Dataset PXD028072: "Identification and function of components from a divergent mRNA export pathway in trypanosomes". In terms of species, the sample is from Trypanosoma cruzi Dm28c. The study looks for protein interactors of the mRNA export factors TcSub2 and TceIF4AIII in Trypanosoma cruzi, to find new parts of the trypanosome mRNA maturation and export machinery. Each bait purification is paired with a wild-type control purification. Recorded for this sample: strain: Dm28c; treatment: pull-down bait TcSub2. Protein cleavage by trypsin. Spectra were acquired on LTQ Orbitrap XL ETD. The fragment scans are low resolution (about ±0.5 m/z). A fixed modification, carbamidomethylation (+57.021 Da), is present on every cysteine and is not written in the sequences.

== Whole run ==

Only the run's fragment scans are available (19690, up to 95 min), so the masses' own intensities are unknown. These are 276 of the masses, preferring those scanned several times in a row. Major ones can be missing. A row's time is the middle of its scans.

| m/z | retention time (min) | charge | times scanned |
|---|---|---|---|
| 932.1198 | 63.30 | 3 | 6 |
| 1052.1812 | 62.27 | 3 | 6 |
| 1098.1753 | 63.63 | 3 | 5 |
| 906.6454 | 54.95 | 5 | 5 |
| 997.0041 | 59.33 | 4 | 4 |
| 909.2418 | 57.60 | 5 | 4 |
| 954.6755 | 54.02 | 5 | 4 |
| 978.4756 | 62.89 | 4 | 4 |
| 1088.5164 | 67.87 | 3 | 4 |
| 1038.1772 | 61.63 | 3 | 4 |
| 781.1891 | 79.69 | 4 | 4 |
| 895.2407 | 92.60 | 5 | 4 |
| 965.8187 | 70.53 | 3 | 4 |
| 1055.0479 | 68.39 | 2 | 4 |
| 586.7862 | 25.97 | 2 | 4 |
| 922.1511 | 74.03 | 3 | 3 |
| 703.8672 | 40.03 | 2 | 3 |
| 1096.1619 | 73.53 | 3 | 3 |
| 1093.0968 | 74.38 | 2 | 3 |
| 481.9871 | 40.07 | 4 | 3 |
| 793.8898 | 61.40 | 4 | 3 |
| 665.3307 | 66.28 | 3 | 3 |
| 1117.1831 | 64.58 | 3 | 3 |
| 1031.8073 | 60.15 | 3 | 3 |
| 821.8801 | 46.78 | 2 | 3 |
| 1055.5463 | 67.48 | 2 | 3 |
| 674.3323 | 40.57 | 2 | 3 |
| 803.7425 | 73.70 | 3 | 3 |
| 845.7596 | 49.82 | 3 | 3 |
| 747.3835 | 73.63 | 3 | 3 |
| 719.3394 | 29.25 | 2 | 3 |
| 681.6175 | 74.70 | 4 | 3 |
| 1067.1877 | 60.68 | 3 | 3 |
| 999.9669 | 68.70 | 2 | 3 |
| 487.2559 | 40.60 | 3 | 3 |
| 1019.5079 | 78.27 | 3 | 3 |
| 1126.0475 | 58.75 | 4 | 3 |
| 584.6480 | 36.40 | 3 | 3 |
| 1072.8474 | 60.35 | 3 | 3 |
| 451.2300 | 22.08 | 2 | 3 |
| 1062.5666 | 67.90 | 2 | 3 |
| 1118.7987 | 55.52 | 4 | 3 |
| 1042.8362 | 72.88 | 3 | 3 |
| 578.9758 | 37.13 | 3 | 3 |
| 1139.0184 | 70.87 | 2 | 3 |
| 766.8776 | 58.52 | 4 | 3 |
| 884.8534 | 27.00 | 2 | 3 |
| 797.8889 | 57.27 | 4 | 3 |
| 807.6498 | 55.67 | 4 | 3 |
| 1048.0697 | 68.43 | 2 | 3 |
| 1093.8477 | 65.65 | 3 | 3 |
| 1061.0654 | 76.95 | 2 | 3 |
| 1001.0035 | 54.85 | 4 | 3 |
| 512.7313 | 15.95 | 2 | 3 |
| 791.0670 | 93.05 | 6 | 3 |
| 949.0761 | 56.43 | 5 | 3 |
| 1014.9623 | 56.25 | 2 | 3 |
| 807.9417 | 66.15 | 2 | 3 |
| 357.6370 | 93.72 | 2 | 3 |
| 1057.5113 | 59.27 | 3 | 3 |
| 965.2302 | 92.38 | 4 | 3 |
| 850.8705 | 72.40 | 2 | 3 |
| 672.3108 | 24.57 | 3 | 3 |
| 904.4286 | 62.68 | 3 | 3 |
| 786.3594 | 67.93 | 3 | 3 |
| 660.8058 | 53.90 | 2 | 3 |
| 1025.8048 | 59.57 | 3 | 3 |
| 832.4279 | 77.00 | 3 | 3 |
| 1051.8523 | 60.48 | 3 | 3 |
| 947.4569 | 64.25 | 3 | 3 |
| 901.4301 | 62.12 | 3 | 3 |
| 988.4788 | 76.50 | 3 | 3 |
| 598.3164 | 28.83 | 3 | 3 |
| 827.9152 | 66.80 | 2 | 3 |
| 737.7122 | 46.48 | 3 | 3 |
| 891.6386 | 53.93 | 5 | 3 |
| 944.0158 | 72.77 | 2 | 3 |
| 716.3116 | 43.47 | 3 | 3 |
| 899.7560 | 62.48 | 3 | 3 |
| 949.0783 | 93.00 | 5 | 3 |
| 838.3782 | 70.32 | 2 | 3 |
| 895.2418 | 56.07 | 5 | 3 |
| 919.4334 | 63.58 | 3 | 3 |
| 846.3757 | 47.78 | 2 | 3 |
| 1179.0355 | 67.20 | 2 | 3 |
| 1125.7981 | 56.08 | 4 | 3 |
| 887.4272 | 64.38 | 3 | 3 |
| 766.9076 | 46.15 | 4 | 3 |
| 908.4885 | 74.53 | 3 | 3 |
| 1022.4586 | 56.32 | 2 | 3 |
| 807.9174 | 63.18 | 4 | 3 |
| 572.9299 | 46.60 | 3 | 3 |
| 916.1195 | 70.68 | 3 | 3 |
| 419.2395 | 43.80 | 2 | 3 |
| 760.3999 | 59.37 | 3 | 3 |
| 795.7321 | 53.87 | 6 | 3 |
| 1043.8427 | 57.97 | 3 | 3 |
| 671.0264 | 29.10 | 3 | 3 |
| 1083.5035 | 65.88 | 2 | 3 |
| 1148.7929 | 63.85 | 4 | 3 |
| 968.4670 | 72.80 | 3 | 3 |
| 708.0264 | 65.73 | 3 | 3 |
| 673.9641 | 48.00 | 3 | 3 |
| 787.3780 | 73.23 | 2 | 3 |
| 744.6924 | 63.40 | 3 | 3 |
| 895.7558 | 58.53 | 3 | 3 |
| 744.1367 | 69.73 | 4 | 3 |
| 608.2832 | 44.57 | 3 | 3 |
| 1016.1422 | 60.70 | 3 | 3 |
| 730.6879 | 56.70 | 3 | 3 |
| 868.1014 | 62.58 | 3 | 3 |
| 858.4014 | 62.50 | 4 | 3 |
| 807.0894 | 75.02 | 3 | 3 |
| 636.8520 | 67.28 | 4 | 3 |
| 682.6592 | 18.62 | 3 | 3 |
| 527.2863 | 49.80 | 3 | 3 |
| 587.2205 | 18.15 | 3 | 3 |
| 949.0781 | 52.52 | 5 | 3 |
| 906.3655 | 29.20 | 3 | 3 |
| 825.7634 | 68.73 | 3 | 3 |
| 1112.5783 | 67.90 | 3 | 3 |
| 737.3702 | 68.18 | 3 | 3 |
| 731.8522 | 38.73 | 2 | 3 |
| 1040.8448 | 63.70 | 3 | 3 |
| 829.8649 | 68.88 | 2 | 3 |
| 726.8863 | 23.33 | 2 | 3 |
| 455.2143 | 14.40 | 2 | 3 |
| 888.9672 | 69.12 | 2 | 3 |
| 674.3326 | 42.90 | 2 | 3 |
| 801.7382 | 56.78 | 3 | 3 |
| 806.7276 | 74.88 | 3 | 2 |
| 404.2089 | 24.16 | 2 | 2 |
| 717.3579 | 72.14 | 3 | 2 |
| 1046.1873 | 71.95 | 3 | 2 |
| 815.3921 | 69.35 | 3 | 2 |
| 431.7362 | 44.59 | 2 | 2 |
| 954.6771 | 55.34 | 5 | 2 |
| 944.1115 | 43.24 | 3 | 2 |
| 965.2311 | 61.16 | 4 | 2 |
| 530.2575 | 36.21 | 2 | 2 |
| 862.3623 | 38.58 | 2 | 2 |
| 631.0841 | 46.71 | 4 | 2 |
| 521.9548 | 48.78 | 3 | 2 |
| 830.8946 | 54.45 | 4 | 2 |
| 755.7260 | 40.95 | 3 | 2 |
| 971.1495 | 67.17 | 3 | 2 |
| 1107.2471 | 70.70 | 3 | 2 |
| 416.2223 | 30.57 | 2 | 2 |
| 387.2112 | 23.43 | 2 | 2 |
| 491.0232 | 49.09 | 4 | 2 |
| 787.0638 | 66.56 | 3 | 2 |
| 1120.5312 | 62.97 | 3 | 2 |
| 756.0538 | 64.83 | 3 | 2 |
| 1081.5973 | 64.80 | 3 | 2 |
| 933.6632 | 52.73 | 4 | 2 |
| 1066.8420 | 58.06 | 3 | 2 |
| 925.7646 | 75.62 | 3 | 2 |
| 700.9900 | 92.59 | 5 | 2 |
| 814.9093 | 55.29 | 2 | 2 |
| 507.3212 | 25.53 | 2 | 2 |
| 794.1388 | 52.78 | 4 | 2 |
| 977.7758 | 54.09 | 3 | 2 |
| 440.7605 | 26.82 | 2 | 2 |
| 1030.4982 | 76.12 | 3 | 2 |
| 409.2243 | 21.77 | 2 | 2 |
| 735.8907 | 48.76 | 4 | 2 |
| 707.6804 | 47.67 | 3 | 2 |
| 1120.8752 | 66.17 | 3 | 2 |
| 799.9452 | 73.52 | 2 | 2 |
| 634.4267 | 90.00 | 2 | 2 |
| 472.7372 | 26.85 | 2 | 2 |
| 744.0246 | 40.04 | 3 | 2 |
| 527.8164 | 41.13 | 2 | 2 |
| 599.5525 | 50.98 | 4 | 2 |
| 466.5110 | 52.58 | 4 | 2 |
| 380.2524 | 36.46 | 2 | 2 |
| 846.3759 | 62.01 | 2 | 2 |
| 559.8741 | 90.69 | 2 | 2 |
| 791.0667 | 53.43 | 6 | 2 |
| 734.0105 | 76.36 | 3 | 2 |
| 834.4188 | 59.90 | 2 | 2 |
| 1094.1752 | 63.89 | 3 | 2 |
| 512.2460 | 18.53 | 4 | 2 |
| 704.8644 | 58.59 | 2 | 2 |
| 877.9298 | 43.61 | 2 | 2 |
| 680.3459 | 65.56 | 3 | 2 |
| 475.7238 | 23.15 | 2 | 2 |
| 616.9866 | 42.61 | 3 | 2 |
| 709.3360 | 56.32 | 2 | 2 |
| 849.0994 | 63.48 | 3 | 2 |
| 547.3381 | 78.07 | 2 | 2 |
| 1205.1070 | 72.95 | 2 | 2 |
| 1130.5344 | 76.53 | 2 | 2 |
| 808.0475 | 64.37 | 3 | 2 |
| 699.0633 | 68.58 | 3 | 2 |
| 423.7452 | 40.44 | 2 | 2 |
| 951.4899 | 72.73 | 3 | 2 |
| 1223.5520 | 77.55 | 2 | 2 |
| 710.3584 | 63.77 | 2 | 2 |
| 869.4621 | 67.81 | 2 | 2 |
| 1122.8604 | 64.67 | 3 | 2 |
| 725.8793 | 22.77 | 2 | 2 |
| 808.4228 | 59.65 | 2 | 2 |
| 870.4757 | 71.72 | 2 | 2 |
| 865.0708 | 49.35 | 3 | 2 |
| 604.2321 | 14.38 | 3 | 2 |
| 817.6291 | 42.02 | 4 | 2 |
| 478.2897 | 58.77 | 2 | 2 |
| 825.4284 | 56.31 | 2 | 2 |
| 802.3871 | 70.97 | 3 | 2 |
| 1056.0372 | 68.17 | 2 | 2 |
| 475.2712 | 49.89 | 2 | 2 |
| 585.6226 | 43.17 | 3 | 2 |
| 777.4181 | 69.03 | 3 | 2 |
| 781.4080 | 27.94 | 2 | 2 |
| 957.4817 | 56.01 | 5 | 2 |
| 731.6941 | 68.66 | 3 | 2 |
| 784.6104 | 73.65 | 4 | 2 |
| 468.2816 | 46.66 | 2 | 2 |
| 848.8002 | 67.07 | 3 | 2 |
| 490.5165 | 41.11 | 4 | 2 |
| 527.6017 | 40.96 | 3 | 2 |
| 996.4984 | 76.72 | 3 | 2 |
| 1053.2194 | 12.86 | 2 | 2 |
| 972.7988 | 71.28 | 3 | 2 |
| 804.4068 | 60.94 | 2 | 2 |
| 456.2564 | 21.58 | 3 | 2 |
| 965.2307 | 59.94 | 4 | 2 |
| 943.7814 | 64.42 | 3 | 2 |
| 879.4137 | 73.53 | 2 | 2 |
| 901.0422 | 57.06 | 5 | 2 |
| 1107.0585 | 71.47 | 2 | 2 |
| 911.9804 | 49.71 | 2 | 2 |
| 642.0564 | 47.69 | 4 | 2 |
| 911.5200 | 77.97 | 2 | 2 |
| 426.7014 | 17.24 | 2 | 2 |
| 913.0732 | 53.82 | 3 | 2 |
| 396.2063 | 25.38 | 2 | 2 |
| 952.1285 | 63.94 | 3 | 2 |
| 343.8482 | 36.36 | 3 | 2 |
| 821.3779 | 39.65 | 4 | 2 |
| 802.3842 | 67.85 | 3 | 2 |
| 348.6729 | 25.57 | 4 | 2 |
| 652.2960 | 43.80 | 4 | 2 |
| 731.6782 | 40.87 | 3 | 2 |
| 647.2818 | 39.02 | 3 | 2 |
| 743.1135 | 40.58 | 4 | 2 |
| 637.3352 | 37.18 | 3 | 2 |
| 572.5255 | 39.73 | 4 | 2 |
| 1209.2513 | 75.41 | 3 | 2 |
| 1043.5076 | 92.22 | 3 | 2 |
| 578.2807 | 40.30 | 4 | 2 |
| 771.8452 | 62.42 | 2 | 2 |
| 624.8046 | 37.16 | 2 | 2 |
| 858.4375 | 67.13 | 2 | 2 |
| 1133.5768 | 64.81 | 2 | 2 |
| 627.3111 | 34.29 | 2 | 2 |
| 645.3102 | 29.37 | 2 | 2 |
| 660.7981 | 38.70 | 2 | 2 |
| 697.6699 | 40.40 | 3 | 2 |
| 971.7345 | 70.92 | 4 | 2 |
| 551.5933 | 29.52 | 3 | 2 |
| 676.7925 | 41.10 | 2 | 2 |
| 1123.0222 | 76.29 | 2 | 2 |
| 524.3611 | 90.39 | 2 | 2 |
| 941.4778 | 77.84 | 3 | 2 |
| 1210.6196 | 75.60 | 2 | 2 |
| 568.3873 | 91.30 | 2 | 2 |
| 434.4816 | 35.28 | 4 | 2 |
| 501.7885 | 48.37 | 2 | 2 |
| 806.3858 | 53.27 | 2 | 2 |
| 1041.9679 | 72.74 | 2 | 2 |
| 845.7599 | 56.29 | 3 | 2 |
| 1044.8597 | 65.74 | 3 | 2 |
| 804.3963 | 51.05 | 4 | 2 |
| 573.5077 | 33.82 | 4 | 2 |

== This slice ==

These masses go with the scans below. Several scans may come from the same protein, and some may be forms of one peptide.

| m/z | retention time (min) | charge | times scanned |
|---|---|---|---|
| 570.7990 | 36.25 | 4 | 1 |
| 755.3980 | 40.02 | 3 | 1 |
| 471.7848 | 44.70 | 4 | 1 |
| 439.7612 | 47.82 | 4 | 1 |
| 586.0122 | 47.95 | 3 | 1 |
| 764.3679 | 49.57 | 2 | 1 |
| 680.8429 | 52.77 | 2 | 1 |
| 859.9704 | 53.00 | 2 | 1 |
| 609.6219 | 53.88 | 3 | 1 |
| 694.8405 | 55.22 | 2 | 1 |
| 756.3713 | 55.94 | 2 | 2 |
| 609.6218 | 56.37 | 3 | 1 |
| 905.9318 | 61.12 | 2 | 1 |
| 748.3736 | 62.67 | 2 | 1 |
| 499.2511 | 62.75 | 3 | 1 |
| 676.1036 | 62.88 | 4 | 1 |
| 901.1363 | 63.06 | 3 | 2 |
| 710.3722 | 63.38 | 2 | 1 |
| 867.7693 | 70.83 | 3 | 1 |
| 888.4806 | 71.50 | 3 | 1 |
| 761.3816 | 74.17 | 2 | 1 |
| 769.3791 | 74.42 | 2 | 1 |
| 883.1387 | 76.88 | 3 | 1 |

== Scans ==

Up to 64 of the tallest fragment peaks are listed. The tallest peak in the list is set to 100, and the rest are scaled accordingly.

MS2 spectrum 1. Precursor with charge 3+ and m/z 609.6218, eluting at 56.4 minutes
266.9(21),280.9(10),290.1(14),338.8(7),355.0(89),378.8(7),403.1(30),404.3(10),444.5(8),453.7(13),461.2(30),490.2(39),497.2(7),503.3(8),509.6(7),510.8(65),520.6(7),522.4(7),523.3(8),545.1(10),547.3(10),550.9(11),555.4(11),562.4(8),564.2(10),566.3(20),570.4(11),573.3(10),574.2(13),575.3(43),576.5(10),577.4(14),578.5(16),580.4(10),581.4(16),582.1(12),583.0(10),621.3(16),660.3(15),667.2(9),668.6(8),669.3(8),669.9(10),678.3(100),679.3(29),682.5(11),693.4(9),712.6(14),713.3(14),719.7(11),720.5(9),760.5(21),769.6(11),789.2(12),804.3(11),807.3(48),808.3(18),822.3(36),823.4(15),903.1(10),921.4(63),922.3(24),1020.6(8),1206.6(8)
Hits: {"TM(+15.99)TTELEVVEGMSIDR": "firm"}
From: Chaperonin HSP60, mitochondrial (HSP60, Q95046)
Annotation: 290.1 y2; 403.1 y3; 490.2 y4; 621.3 y5; 678.3 y6; 807.3 y7; 453.7 y8++; 503.3 y9++; 693.4 b6; 822.3 b7; 921.4 b8; 461.2 b8++; 1020.6 b9; 510.8 b9++; 575.3 b10++; 1206.6 b11; 669.3 b12++; 769.6 b14++; 804.3 b7-H2O; 566.3 b10-H2O++; 760.5 b14-H2O++; 660.3 b12-H2O++ or y6-H2O; 404.3 y3 isotope; 679.3 y6 isotope; 808.3 y7 isotope; 823.4 b7 isotope; 922.3 b8 isotope

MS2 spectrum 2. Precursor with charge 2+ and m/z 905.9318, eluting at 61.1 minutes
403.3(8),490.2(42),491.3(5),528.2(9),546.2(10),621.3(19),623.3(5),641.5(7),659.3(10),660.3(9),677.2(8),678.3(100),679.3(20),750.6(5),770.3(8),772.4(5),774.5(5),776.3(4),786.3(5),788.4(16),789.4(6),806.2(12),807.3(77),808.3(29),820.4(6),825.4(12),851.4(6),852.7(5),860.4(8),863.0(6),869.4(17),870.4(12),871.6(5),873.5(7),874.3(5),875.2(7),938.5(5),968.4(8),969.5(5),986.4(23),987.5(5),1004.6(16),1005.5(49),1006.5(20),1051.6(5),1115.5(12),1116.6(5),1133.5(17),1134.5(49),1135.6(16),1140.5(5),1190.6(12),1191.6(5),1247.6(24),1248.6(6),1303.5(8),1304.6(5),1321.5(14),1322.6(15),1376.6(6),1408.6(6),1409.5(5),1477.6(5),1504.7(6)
Compared with scan 1, the neutral mass is about 15.99 Da lighter. Shared peaks include scan 1's y3, y4, y5, y6 and y7. Moved by the same mass: that scan's b6 to 677.2, b7 to 806.2, b9 to 1004.6, b11 to 1190.6.
Hits: {"TMTTELEVVEGMSIDR": "firm"}
From: Chaperonin HSP60, mitochondrial (HSP60, Q95046)
Annotation: 403.3 y3; 490.2 y4; 621.3 y5; 678.3 y6; 807.3 y7; 1005.5 y9; 1134.5 y10; 1247.6 y11; 1376.6 y12; 1477.6 y13; 677.2 b6; 806.2 b7; 1004.6 b9; 1133.5 b10; 1190.6 b11; 1321.5 b12; 1408.6 b13; 546.2 b5-H2O; 659.3 b6-H2O; 788.4 b7-H2O; 986.4 b9-H2O; 1115.5 b10-H2O; 1303.5 b12-H2O; 491.3 y4 isotope; 679.3 y6 isotope; 789.4 b7-H2O isotope; 808.3 y7 isotope; 1006.5 y9 isotope; 1135.6 y10 isotope; 1191.6 b11 isotope; 1248.6 y11 isotope; 1322.6 b12 isotope; 1409.5 b13 isotope

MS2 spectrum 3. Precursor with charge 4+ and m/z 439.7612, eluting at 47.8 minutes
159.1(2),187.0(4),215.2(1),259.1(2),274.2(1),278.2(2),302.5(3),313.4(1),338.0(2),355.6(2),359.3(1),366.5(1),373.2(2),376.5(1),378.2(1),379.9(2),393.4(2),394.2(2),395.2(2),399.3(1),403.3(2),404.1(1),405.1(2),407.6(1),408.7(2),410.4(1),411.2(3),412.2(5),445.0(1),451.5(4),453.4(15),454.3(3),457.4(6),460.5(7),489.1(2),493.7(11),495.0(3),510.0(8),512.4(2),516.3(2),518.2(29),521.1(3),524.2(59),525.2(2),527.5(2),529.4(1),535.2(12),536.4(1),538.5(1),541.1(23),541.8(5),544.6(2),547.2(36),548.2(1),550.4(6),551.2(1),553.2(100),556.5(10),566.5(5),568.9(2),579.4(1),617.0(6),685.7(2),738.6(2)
Hits: {"VSSIHTILPALNHVVR": "firm"}
From: Chaperonin HSP60, mitochondrial (HSP60, Q95046)
Annotation: 453.4 y8++; 510.0 y9++; 566.5 y10++; 617.0 y11++; 553.2 y15+++; 187.0 b2; 524.2 b5; 518.2 y14-H2O+++; 159.1 a2; 525.2 b5 isotope

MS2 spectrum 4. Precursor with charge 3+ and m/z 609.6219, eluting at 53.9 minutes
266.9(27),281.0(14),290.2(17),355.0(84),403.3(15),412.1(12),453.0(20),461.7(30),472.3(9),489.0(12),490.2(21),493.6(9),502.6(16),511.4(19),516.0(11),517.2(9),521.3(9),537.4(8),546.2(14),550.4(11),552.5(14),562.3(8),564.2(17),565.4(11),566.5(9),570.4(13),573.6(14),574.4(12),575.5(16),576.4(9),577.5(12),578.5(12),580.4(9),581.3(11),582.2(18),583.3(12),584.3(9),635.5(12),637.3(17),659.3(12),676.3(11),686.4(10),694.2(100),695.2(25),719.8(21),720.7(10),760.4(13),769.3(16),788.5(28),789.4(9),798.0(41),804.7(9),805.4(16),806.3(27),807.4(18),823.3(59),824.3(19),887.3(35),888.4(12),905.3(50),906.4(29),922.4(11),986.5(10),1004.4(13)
Same precursor as scan 1, but 2 min earlier. A modification may sit on another residue here, which would move the fragments between the two sites. The peaks in common include that scan's b14++, y2, y3 and y4.
Hits: {"TMTTELEVVEGM(+15.99)SIDR": "firm"}
From: Chaperonin HSP60, mitochondrial (HSP60, Q95046)
Annotation: 290.2 y2; 403.3 y3; 490.2 y4; 637.3 y5; 694.2 y6; 823.3 y7; 922.4 y8; 461.7 y8++; 511.4 y9++; 798.0 y14++; 564.2 b5; 806.3 b7; 905.3 b8; 769.3 b14++; 546.2 b5-H2O; 659.3 b6-H2O; 1004.4 b9 or y9-NH3; 695.2 y6 isotope; 807.4 b7 isotope; 824.3 y7 isotope; 906.4 b8 isotope

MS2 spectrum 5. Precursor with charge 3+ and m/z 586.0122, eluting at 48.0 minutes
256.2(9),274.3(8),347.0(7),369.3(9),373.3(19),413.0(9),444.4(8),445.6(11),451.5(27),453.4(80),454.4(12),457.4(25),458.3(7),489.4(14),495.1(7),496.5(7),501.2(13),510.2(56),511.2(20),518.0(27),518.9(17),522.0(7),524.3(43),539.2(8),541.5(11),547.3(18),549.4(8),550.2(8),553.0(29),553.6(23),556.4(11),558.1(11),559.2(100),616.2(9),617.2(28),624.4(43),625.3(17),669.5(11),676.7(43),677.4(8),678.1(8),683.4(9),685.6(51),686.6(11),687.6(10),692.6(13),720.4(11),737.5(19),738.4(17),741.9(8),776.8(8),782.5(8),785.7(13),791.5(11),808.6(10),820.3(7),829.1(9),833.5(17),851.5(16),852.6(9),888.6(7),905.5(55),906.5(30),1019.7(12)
The same neutral mass as scan 3, at another charge and at about the same time. Shared peaks include scan 3's b5, y8++ and y11++.
Hits: {"VSSIHTILPALNHVVR": "firm"}
From: Chaperonin HSP60, mitochondrial (HSP60, Q95046)
Annotation: 373.3 y3; 624.4 y5; 737.5 y6; 808.6 y7; 905.5 y8; 453.4 y8++; 617.2 y11++; 685.6 y12++; 785.7 y14++; 829.1 y15++; 524.3 b5; 851.5 b8; 1019.7 b10; 692.6 b13++; 888.6 y8-NH3; 444.4 y8-H2O++; 833.5 b8-H2O; 683.4 b13-H2O++; 782.5 b15-H2O++; 558.1 b11-H2O++ or y10-NH3++; 720.4 b7-H2O or y6-NH3; 791.5 b15++ or y7-NH3; 852.6 b8 isotope; 906.5 y8 isotope

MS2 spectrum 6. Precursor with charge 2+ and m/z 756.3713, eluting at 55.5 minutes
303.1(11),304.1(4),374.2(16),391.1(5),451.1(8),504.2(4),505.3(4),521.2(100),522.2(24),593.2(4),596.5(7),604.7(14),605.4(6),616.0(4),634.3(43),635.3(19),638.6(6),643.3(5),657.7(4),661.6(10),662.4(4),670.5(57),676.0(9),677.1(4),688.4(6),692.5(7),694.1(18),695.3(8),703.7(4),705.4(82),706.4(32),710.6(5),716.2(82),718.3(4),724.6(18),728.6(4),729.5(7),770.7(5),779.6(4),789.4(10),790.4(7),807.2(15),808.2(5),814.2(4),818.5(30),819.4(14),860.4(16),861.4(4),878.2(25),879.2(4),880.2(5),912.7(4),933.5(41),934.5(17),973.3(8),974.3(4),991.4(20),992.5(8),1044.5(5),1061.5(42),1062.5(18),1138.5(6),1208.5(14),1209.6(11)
Hits: {"TAMM(+15.99)QDIAIFAGAR": "firm"}
From: Chaperonin HSP60, mitochondrial (HSP60, Q95046)
Annotation: 303.1 y3; 374.2 y4; 521.2 y5; 634.3 y6; 705.4 y7; 818.5 y8; 933.5 y9; 1061.5 y10; 1208.5 y11; 604.7 y11++; 670.5 y12++; 451.1 b4; 694.1 b6; 807.2 b7; 878.2 b8; 991.4 b9; 1138.5 b10; 504.2 y5-NH3; 1044.5 y10-NH3; 789.4 b7-H2O; 860.4 b8-H2O; 973.3 b9-H2O; 522.2 y5 isotope; 635.3 y6 isotope; 695.3 b6 isotope; 706.4 y7 isotope; 808.2 b7 isotope; 819.4 y8 isotope; 879.2 b8 isotope; 934.5 y9 isotope; 992.5 b9 isotope; 1062.5 y10 isotope; 1209.6 y11 isotope

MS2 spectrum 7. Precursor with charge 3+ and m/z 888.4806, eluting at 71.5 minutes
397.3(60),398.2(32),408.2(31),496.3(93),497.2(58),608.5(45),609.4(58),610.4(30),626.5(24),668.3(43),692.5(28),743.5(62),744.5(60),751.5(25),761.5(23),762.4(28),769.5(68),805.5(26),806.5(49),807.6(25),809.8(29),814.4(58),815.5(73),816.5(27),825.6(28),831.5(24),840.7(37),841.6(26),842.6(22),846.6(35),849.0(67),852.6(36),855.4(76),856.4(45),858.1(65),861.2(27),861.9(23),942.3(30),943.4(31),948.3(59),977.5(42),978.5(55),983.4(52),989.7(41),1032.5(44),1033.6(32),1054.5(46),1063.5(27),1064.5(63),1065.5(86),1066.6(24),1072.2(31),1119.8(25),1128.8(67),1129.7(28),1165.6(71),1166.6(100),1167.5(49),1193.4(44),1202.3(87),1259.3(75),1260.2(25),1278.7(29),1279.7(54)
Hits: {"TGRPLLIIADDVESEALTTM(+15.99)IFNK": "fair"}
From: Chaperonin HSP60, mitochondrial (HSP60, Q95046), if the peptide is right
Annotation: 408.2 y3; 668.3 y5; 769.5 y6; 983.4 y8; 1054.5 y9; 751.5 b7; 1165.6 b11; 805.5 b15++; 948.3 b18++; 1072.2 b20++; 1128.8 b21++; 1202.3 b22++; 1259.3 b23++; 1119.8 b21-H2O++

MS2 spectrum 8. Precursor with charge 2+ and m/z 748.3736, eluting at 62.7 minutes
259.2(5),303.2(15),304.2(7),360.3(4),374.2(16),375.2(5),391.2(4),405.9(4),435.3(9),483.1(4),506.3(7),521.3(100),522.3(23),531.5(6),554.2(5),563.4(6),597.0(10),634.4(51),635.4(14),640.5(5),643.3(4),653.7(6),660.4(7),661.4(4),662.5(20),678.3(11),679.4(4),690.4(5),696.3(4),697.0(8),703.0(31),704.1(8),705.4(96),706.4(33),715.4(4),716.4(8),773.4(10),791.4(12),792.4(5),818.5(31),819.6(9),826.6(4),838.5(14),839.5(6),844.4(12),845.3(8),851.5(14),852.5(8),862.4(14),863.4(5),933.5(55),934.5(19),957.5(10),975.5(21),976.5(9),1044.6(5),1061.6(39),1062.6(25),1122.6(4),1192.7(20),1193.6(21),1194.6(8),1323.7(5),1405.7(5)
Compared with scan 6, the neutral mass is about 16.00 Da lighter. Shared peaks include that scan's y3, y4, y5, y6, y7, y8, y9 and y10. Moved by the same mass: scan 6's b4 to 435.3, b6 to 678.3, b7 to 791.4, b8 to 862.4, b9 to 975.5.
Hits: {"TAMMQDIAIFAGAR": "firm"}
From: Chaperonin HSP60, mitochondrial (HSP60, Q95046)
Annotation: 303.2 y3; 374.2 y4; 521.3 y5; 634.4 y6; 705.4 y7; 818.5 y8; 933.5 y9; 1061.6 y10; 531.5 y10++; 1192.7 y11; 597.0 y11++; 1323.7 y12; 662.5 y12++; 435.3 b4; 563.4 b5; 678.3 b6; 791.4 b7; 862.4 b8; 975.5 b9; 1122.6 b10; 1193.6 b11; 1044.6 y10-NH3; 660.4 b6-H2O; 773.4 b7-H2O; 844.4 b8-H2O; 957.5 b9-H2O; 375.2 y4 isotope; 522.3 y5 isotope; 635.4 y6 isotope; 661.4 b6-H2O isotope; 679.4 b6 isotope; 706.4 y7 isotope; 792.4 b7 isotope; 819.6 y8 isotope; 863.4 b8 isotope; 934.5 y9 isotope; 976.5 b9 isotope; 1062.6 y10 isotope; 1194.6 b11 isotope

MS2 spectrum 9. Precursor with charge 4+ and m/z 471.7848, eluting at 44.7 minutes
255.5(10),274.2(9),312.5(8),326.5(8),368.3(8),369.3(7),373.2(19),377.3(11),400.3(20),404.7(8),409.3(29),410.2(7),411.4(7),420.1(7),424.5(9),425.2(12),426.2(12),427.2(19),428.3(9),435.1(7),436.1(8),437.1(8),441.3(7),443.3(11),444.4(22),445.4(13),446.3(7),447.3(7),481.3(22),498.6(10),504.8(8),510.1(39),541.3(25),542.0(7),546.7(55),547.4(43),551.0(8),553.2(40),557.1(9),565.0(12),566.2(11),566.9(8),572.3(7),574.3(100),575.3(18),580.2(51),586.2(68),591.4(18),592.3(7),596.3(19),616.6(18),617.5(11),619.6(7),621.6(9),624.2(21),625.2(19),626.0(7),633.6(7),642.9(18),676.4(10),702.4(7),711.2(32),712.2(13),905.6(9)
Compared with scan 5, this peptide measures about 128.10 Da heavier. Shared peaks include that scan's y3, y5 and y8.
Hits: {"KVSSIHTILPALNHVVR": "firm"}
From: Chaperonin HSP60, mitochondrial (HSP60, Q95046)
Annotation: 274.2 y2; 373.2 y3; 510.1 y4; 624.2 y5; 404.7 y7++; 905.6 y8; 616.6 y11++; 553.2 y15+++; 586.2 y16+++; 326.5 b6++; 574.3 b11++; 481.3 b9-H2O++

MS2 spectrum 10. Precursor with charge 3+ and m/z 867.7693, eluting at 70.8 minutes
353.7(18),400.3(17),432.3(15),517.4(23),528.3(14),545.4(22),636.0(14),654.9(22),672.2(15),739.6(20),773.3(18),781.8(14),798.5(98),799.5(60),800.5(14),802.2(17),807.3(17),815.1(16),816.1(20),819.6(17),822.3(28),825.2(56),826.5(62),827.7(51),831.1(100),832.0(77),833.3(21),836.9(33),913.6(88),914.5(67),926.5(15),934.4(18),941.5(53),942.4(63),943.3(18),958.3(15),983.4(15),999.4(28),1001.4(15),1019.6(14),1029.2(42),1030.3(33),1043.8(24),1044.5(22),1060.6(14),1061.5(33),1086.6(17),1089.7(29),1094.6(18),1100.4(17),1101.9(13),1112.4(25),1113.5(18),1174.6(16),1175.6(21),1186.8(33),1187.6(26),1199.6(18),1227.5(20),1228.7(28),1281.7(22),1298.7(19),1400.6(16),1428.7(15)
Hits: {"LVGEEGS(+27.99)GLELDAENFDPAILGTVK": "speculative", "(+27.99)-LVGEEGSGLELDAENFDPAILGTVK": "speculative"}
The site of the modification is ambiguous.
From: Chaperonin HSP60, mitochondrial (HSP60, Q95046), if the peptide is right
Annotation (top candidate): 517.4 y5; 798.5 y8; 913.6 y9; 1060.6 y10; 1174.6 y11; 802.2 y15++; 1101.9 y21++; 528.3 b5; 999.4 b10; 1112.4 b11; 1227.5 b12; 1298.7 b13; 672.2 a7; 799.5 y8 isotope; 1113.5 b11 isotope

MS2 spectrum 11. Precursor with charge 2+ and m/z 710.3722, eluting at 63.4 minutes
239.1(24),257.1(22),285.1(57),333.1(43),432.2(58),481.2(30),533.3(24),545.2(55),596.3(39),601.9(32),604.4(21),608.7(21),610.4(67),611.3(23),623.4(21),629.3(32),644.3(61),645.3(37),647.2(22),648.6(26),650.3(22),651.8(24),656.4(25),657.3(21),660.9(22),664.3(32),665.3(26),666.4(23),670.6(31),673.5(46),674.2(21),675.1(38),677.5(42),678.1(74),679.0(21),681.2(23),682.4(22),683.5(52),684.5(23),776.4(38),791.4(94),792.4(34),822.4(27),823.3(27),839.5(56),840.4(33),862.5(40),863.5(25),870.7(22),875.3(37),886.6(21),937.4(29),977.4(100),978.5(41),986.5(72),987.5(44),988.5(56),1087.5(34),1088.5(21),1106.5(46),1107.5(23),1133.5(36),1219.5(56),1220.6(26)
Hits: {"AELEDAFVLVS(+27.99)AK": "good"}
From: Chaperonin HSP60, mitochondrial (HSP60, Q95046)
Annotation: 333.1 y3; 432.2 y4; 545.2 y5; 644.3 y6; 791.4 y7; 862.5 y8; 977.4 y9; 1106.5 y10; 1219.5 y11; 610.4 y11++; 629.3 b6; 776.4 b7; 875.3 b8; 988.5 b9; 1087.5 b10; 792.4 y7 isotope; 863.5 y8 isotope; 978.5 y9 isotope; 1107.5 y10 isotope; 1220.6 y11 isotope

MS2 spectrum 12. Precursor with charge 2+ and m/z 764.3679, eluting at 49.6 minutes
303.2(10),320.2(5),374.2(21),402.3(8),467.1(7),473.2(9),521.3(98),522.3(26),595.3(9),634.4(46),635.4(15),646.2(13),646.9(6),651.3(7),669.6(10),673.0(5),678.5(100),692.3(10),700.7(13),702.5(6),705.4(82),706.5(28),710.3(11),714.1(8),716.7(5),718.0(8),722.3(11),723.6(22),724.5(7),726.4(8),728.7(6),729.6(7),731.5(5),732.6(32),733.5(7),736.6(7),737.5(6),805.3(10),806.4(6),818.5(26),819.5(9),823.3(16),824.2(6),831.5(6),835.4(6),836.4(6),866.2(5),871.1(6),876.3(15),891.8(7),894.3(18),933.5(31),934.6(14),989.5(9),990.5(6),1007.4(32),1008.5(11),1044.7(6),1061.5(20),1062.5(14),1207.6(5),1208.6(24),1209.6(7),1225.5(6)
Compared with scan 6, this peptide measures about 15.99 Da heavier. The peaks in common include that scan's y4, y5, y6, y7, y8, y9, y10 and y11. Shifted by that mass: that scan's b4 to 467.1, b6 to 710.3, b7 to 823.3, b8 to 894.3, b9 to 1007.4.
Hits: {"TAM(+15.99)M(+15.99)QDIAIFAGAR": "firm"}
From: Chaperonin HSP60, mitochondrial (HSP60, Q95046)
Annotation: 303.2 y3; 374.2 y4; 521.3 y5; 634.4 y6; 705.4 y7; 818.5 y8; 933.5 y9; 1061.5 y10; 1208.6 y11; 678.5 y12++; 714.1 y13++; 320.2 b3; 467.1 b4; 595.3 b5; 710.3 b6; 823.3 b7; 894.3 b8; 1007.4 b9; 1225.5 b11; 692.3 b6-H2O; 805.3 b7-H2O; 876.3 b8-H2O; 989.5 b9-H2O; 1207.6 b11-H2O; 522.3 y5 isotope; 635.4 y6 isotope; 706.5 y7 isotope; 819.5 y8 isotope; 824.2 b7 isotope; 934.6 y9 isotope; 1008.5 b9 isotope; 1062.5 y10 isotope; 1209.6 y11 isotope

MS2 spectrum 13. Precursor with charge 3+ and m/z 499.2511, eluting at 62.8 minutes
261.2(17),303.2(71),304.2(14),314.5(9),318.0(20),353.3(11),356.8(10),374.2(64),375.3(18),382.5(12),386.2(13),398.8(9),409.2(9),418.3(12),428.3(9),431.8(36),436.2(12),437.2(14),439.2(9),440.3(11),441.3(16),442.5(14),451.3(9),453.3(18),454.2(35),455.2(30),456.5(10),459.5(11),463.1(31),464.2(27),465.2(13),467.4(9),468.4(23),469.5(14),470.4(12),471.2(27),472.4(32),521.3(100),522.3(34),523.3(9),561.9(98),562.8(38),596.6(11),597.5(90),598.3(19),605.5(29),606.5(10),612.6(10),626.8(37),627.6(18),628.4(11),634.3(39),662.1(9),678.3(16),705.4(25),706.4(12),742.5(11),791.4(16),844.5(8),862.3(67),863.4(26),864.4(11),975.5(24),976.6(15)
The same neutral mass as scan 8, at another charge and at about the same time. Recurring here: scan 8's b7, b8, b9, y3, y4, y5, y6 and y7.
Hits: {"TAMMQDIAIFAGAR": "firm"}
From: Chaperonin HSP60, mitochondrial (HSP60, Q95046)
Annotation: 303.2 y3; 374.2 y4; 521.3 y5; 634.3 y6; 705.4 y7; 353.3 y7++; 467.4 y9++; 678.3 b6; 791.4 b7; 862.3 b8; 431.8 b8++; 975.5 b9; 561.9 b10++; 597.5 b11++; 375.3 y4 isotope; 522.3 y5 isotope; 706.4 y7 isotope; 863.4 b8 isotope; 976.6 b9 isotope

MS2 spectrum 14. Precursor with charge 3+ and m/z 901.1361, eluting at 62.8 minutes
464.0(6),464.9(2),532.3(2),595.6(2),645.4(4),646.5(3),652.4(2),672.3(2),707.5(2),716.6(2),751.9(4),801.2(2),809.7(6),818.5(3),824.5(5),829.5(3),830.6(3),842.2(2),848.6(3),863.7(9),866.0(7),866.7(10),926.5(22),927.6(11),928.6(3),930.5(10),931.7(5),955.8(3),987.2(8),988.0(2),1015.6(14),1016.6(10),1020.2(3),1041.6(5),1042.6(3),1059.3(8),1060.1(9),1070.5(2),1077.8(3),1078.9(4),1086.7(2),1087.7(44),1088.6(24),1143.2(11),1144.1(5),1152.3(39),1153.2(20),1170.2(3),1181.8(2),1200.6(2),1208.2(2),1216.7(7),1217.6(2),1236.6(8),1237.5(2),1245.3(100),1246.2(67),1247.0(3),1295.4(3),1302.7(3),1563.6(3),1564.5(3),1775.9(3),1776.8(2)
Hits: {"LVGEEGSGLELDAENFDPAILGTVKK": "firm"}
From: Chaperonin HSP60, mitochondrial (HSP60, Q95046)
Annotation: 532.3 y5; 645.4 y6; 829.5 y8; 926.5 y9; 464.0 y9++; 1041.6 y10; 1302.7 y12; 751.9 y14++; 809.7 y15++; 866.0 y16++; 930.5 y17++; 987.2 y18++; 1015.6 y19++; 1059.3 y20++; 1087.7 y21++; 1152.3 y22++; 1216.7 y23++; 1245.3 y24++; 863.7 y25+++; 672.3 b7; 1775.9 b17; 707.5 y13-H2O++; 1143.2 y22-H2O++; 927.6 y9 isotope; 1042.6 y10 isotope; 1776.8 b17 isotope

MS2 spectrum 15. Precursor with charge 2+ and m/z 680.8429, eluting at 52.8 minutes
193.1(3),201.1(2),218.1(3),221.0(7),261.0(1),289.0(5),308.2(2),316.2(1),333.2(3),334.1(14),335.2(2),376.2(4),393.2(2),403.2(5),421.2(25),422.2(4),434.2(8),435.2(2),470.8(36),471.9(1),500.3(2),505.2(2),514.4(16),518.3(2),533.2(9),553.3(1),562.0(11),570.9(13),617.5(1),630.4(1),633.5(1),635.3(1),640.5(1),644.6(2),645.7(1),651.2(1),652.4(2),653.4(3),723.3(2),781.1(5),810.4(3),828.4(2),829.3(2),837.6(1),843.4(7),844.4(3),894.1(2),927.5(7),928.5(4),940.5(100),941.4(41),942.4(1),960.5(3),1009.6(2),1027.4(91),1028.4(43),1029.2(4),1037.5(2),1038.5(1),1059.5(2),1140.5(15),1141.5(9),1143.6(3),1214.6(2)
Hits: {"GYISPYFVTDAK": "firm"}
From: Chaperonin HSP60, mitochondrial (HSP60, Q95046)
Annotation: 218.1 y2; 333.2 y3; 434.2 y4; 533.2 y5; 843.4 y7; 940.5 y8; 470.8 y8++; 1027.4 y9; 514.4 y9++; 1140.5 y10; 570.9 y10++; 652.4 y11++; 221.0 b2; 334.1 b3; 421.2 b4; 518.3 b5; 828.4 b7; 927.5 b8; 1143.6 b10; 562.0 y10-H2O++; 403.2 b4-H2O; 810.4 b7-H2O; 193.1 a2; 393.2 a4; 653.4 a6; 435.2 y4 isotope; 829.3 b7 isotope; 844.4 y7 isotope; 928.5 b8 isotope; 941.4 y8 isotope; 1141.5 y10 isotope

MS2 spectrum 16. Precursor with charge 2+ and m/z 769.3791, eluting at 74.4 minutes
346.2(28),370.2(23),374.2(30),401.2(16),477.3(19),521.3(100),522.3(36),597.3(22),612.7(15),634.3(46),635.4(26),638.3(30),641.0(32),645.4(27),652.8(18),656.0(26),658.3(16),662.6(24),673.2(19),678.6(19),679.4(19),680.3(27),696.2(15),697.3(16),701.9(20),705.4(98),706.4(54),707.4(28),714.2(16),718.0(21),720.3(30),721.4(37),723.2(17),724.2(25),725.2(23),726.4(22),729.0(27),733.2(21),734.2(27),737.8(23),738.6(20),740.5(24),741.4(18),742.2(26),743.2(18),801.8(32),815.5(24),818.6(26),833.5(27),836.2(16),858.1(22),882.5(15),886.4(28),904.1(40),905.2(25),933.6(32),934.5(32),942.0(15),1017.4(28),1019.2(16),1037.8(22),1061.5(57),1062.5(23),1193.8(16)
Compared with scan 8, the neutral mass is about 42.01 Da heavier. Recurring here: that scan's y4, y5, y6, y7, y8, y9, y10 and y12++. Moved by the same mass: that scan's b4 to 477.3, b6 to 720.3, b7 to 833.5, b9 to 1017.4.
Hits: {"(+42.01)-TAMMQDIAIFAGAR": "good"}
From: Chaperonin HSP60, mitochondrial (HSP60, Q95046)
Annotation: 374.2 y4; 521.3 y5; 634.3 y6; 705.4 y7; 818.6 y8; 933.6 y9; 1061.5 y10; 662.6 y12++; 346.2 b3; 477.3 b4; 720.3 b6; 833.5 b7; 1017.4 b9; 886.4 b8-H2O; 522.3 y5 isotope; 706.4 y7 isotope; 1062.5 y10 isotope

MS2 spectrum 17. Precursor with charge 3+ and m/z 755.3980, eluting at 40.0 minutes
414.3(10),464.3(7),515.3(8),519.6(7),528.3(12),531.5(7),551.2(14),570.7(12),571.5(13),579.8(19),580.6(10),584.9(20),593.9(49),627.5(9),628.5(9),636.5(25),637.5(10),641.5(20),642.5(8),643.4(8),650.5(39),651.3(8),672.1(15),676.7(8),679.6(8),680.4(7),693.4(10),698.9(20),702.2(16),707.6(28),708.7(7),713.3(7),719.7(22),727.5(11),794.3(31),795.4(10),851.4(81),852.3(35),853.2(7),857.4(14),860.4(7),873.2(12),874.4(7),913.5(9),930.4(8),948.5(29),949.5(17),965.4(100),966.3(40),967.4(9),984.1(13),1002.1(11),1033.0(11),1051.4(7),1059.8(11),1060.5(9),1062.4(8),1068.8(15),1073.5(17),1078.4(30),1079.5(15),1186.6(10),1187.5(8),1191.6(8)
Hits: {"KATITKDDTVLLNGGGESSMVK": "firm"}
From: Chaperonin HSP60, mitochondrial (HSP60, Q95046)
Annotation: 464.3 y4; 551.2 y5; 794.3 y8; 851.4 y9; 965.4 y10; 1078.4 y11; 1191.6 y12; 1033.0 y20++; 1068.8 y21++; 414.3 b4; 515.3 b5; 643.4 b6; 1073.5 b10; 1186.6 b11; 593.9 b11++; 650.5 b12++; 707.6 b13++; 857.4 b17++; 584.9 b11-H2O++; 641.5 b12-H2O++; 1059.8 b21++ or y21-H2O++; 795.4 y8 isotope; 852.3 y9 isotope; 966.3 y10 isotope; 1079.5 y11 isotope; 1187.5 b11 isotope

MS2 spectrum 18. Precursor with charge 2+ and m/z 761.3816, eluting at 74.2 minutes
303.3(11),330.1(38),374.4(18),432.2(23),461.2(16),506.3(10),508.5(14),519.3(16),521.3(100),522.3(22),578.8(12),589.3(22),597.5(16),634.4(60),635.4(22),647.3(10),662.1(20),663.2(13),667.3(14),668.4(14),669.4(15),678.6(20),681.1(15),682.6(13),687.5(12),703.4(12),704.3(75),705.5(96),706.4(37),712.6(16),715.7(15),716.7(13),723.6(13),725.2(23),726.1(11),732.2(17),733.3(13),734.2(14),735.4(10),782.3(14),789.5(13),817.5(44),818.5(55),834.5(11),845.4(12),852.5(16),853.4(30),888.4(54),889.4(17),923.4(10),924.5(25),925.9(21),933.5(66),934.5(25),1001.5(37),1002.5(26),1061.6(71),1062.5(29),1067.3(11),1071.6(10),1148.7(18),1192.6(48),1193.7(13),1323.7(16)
Relative to scan 8, this peptide measures about 26.02 Da heavier. The peaks in common include that scan's y5, y6, y7, y8, y9, y10, y11 and y12. Shifted by that mass: that scan's b4 to 461.2, b5 to 589.3, b6 to 704.3, b7 to 817.5, b8 to 888.4.
Hits: {"(+26.02)-TAMMQDIAIFAGAR": "good"}
From: Chaperonin HSP60, mitochondrial (HSP60, Q95046)
Annotation: 303.3 y3; 521.3 y5; 634.4 y6; 705.5 y7; 818.5 y8; 933.5 y9; 1061.6 y10; 1192.6 y11; 1323.7 y12; 330.1 b3; 461.2 b4; 589.3 b5; 704.3 b6; 817.5 b7; 888.4 b8; 1001.5 b9; 1148.7 b10; 522.3 y5 isotope; 635.4 y6 isotope; 706.4 y7 isotope; 889.4 b8 isotope; 934.5 y9 isotope; 1002.5 b9 isotope; 1062.5 y10 isotope; 1193.7 y11 isotope

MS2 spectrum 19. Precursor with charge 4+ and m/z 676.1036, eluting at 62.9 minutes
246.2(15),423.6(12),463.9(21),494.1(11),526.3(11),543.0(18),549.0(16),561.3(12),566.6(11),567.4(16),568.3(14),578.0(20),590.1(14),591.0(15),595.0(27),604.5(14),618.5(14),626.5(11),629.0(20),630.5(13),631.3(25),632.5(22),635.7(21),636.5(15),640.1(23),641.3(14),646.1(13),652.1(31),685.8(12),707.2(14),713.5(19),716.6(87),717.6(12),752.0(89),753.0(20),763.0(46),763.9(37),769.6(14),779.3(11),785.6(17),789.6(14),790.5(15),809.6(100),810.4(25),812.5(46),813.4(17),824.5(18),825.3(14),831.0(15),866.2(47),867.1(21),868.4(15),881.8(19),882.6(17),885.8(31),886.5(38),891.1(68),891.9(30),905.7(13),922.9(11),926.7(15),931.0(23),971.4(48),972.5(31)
The same neutral mass as scan 14, at another charge and at about the same time. The peaks in common include scan 14's y9, y14++, y15++ and y16++.
Hits: {"LVGEEGSGLELDAENFDPAILGTVKK": "good"}
From: Chaperonin HSP60, mitochondrial (HSP60, Q95046)
Annotation: 926.7 y9; 595.0 y11++; 652.1 y12++; 716.6 y13++; 752.0 y14++; 809.6 y15++; 866.2 y16++; 971.4 b10; 831.0 b16++; 567.4 b6-H2O

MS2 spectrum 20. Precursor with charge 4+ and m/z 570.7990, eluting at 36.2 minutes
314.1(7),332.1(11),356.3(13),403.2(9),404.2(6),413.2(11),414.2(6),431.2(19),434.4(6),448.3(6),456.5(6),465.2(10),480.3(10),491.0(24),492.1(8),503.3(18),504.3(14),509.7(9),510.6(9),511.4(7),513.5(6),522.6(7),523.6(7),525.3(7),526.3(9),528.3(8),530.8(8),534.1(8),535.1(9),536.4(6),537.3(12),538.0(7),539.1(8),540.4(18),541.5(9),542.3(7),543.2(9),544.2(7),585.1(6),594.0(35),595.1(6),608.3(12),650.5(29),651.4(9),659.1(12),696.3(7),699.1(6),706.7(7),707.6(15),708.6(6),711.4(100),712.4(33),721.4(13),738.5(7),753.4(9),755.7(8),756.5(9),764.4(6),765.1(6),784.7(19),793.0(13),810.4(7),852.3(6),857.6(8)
Compared with scan 17, this peptide measures about 15.99 Da heavier. The peaks in common include that scan's b11++, b12++, b13++ and b17++. Shifted by that mass: that scan's y4 to 480.3, y8 to 810.4.
Hits: {"KATITKDDTVLLNGGGESSM(+15.99)VK": "firm"}
From: Chaperonin HSP60, mitochondrial (HSP60, Q95046)
Annotation: 480.3 y4; 696.3 y6; 753.4 y7; 810.4 y8; 537.3 b10++; 594.0 b11++; 650.5 b12++; 707.6 b13++; 764.4 b15++; 793.0 b16++; 857.6 b17++

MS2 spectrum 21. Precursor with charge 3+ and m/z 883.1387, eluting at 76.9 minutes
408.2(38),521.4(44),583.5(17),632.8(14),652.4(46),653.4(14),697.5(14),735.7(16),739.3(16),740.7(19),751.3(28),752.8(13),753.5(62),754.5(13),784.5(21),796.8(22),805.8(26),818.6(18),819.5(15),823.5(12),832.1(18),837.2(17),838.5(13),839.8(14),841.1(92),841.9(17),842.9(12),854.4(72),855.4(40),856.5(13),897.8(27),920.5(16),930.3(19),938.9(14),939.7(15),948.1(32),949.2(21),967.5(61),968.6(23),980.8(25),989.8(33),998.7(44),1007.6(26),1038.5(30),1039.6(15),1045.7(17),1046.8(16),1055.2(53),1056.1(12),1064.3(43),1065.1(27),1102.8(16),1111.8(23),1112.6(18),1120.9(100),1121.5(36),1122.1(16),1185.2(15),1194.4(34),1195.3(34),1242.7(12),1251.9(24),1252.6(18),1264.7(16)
Hits: {"TGRPLLIIADDVESEALTTMIFNK": "firm"}
From: Chaperonin HSP60, mitochondrial (HSP60, Q95046)
Annotation: 408.2 y3; 521.4 y4; 652.4 y5; 753.5 y6; 854.4 y7; 967.5 y8; 1038.5 y9; 751.3 b7; 583.5 b11++; 1264.7 b12; 632.8 b12++; 697.5 b13++; 805.8 b15++; 841.1 b16++; 897.8 b17++; 948.1 b18++; 998.7 b19++; 1064.3 b20++; 1120.9 b21++; 1194.4 b22++; 832.1 b16-H2O++; 1055.2 b20-H2O++; 1111.8 b21-H2O++; 1185.2 b22-H2O++; 653.4 y5 isotope; 754.5 y6 isotope; 855.4 y7 isotope; 968.6 y8 isotope; 1039.6 y9 isotope

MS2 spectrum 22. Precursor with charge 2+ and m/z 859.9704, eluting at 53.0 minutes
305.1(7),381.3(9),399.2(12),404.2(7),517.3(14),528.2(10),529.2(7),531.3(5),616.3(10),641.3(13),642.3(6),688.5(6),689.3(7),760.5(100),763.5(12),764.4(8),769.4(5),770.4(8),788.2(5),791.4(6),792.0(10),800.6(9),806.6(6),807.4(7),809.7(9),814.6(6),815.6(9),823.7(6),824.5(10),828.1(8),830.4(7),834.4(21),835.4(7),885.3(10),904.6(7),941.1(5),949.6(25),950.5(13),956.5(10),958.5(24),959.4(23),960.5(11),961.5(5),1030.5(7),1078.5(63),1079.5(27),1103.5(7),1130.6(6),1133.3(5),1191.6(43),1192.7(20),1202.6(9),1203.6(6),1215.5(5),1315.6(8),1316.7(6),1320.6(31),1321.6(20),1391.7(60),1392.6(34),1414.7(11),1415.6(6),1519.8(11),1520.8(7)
Hits: {"AQKAELEDAFVLVSAK": "firm"}
From: Chaperonin HSP60, mitochondrial (HSP60, Q95046)
Annotation: 305.1 y3; 404.2 y4; 517.3 y5; 616.3 y6; 763.5 y7; 834.4 y8; 949.6 y9; 1078.5 y10; 1191.6 y11; 1320.6 y12; 1391.7 y13; 1519.8 y14; 760.5 y14++; 824.5 y15++; 399.2 b4; 528.2 b5; 641.3 b6; 770.4 b7; 885.3 b8; 956.5 b9; 1103.5 b10; 1202.6 b11; 1315.6 b12; 1414.7 b13; 815.6 y15-H2O++; 381.3 b4-H2O; 642.3 b6 isotope; 835.4 y8 isotope; 950.5 y9 isotope; 1079.5 y10 isotope; 1192.7 y11 isotope; 1203.6 b11 isotope; 1316.7 b12 isotope; 1321.6 y12 isotope; 1392.6 y13 isotope; 1415.6 b13 isotope; 1520.8 y14 isotope

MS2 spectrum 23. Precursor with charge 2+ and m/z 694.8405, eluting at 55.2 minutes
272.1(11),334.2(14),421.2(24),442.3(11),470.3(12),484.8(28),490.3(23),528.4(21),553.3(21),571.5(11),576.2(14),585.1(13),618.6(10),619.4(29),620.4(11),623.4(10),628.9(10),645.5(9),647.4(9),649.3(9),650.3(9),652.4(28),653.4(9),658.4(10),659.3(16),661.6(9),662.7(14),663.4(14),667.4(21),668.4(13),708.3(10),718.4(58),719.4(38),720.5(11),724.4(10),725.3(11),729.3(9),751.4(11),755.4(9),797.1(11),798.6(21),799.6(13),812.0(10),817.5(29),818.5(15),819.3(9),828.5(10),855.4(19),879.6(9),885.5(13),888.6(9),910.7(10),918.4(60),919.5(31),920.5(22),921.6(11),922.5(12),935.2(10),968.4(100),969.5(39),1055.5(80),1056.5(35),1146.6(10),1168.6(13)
Relative to scan 15, the neutral mass is about 28.00 Da heavier. Shared peaks include that scan's b3, b4 and b7. Moved by the same mass, divided by the ion's charge: that scan's y8 to 968.4, y8++ to 484.8, y9 to 1055.5, y9++ to 528.4, y10 to 1168.6.
Hits: {"GYISPYFVT(+27.99)DAK": "good"}
From: Chaperonin HSP60, mitochondrial (HSP60, Q95046)
Annotation: 708.3 y6; 968.4 y8; 484.8 y8++; 1055.5 y9; 528.4 y9++; 1168.6 y10; 334.2 b3; 421.2 b4; 828.5 b7; 490.3 a5; 969.5 y8 isotope

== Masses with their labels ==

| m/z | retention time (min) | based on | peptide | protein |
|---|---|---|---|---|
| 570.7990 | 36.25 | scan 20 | KATITKDDTVLLNGGGESSM(+15.99)VK | HSP60 |
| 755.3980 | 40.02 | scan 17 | KATITKDDTVLLNGGGESSMVK | HSP60 |
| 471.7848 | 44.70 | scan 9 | KVSSIHTILPALNHVVR | HSP60 |
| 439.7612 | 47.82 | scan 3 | VSSIHTILPALNHVVR | HSP60 |
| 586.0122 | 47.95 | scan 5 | VSSIHTILPALNHVVR | HSP60 |
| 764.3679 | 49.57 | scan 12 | TAM(+15.99)M(+15.99)QDIAIFAGAR | HSP60 |
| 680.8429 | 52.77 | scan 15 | GYISPYFVTDAK | HSP60 |
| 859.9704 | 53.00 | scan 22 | AQKAELEDAFVLVSAK | HSP60 |
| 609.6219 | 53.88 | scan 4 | TMTTELEVVEGM(+15.99)SIDR | HSP60 |
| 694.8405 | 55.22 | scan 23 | GYISPYFVT(+27.99)DAK | HSP60 |
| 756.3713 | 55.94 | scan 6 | TAMM(+15.99)QDIAIFAGAR | HSP60 |
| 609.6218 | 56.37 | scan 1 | TM(+15.99)TTELEVVEGMSIDR | HSP60 |
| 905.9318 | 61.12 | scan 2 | TMTTELEVVEGMSIDR | HSP60 |
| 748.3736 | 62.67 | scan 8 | TAMMQDIAIFAGAR | HSP60 |
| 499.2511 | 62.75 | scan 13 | TAMMQDIAIFAGAR | HSP60 |
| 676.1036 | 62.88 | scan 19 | LVGEEGSGLELDAENFDPAILGTVKK | HSP60 |
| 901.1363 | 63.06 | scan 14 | LVGEEGSGLELDAENFDPAILGTVKK | HSP60 |
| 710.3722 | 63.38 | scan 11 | AELEDAFVLVS(+27.99)AK | HSP60 |
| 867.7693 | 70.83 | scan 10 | LVGEEGS(+27.99)GLELDAENFDPAILGTVK (only a guess) | HSP60, if the peptide is right |
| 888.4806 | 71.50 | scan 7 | TGRPLLIIADDVESEALTTM(+15.99)IFNK (uncertain) | HSP60, if the peptide is right |
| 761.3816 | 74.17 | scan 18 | (+26.02)-TAMMQDIAIFAGAR | HSP60 |
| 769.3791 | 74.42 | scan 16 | (+42.01)-TAMMQDIAIFAGAR | HSP60 |
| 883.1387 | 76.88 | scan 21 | TGRPLLIIADDVESEALTTMIFNK | HSP60 |

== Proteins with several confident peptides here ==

- Scans 1, 2, 3, 4, 5, 6, 8, 9, 11, 12, 13, 14, 15, 16, 17, 18, 19, 20, 21, 22 and 23: 10 peptides of Chaperonin HSP60, mitochondrial (HSP60, Q95046). These scans cover residues 189-273 and 293-353 of its 562 residues. Scans 7 and 10 may belong here too.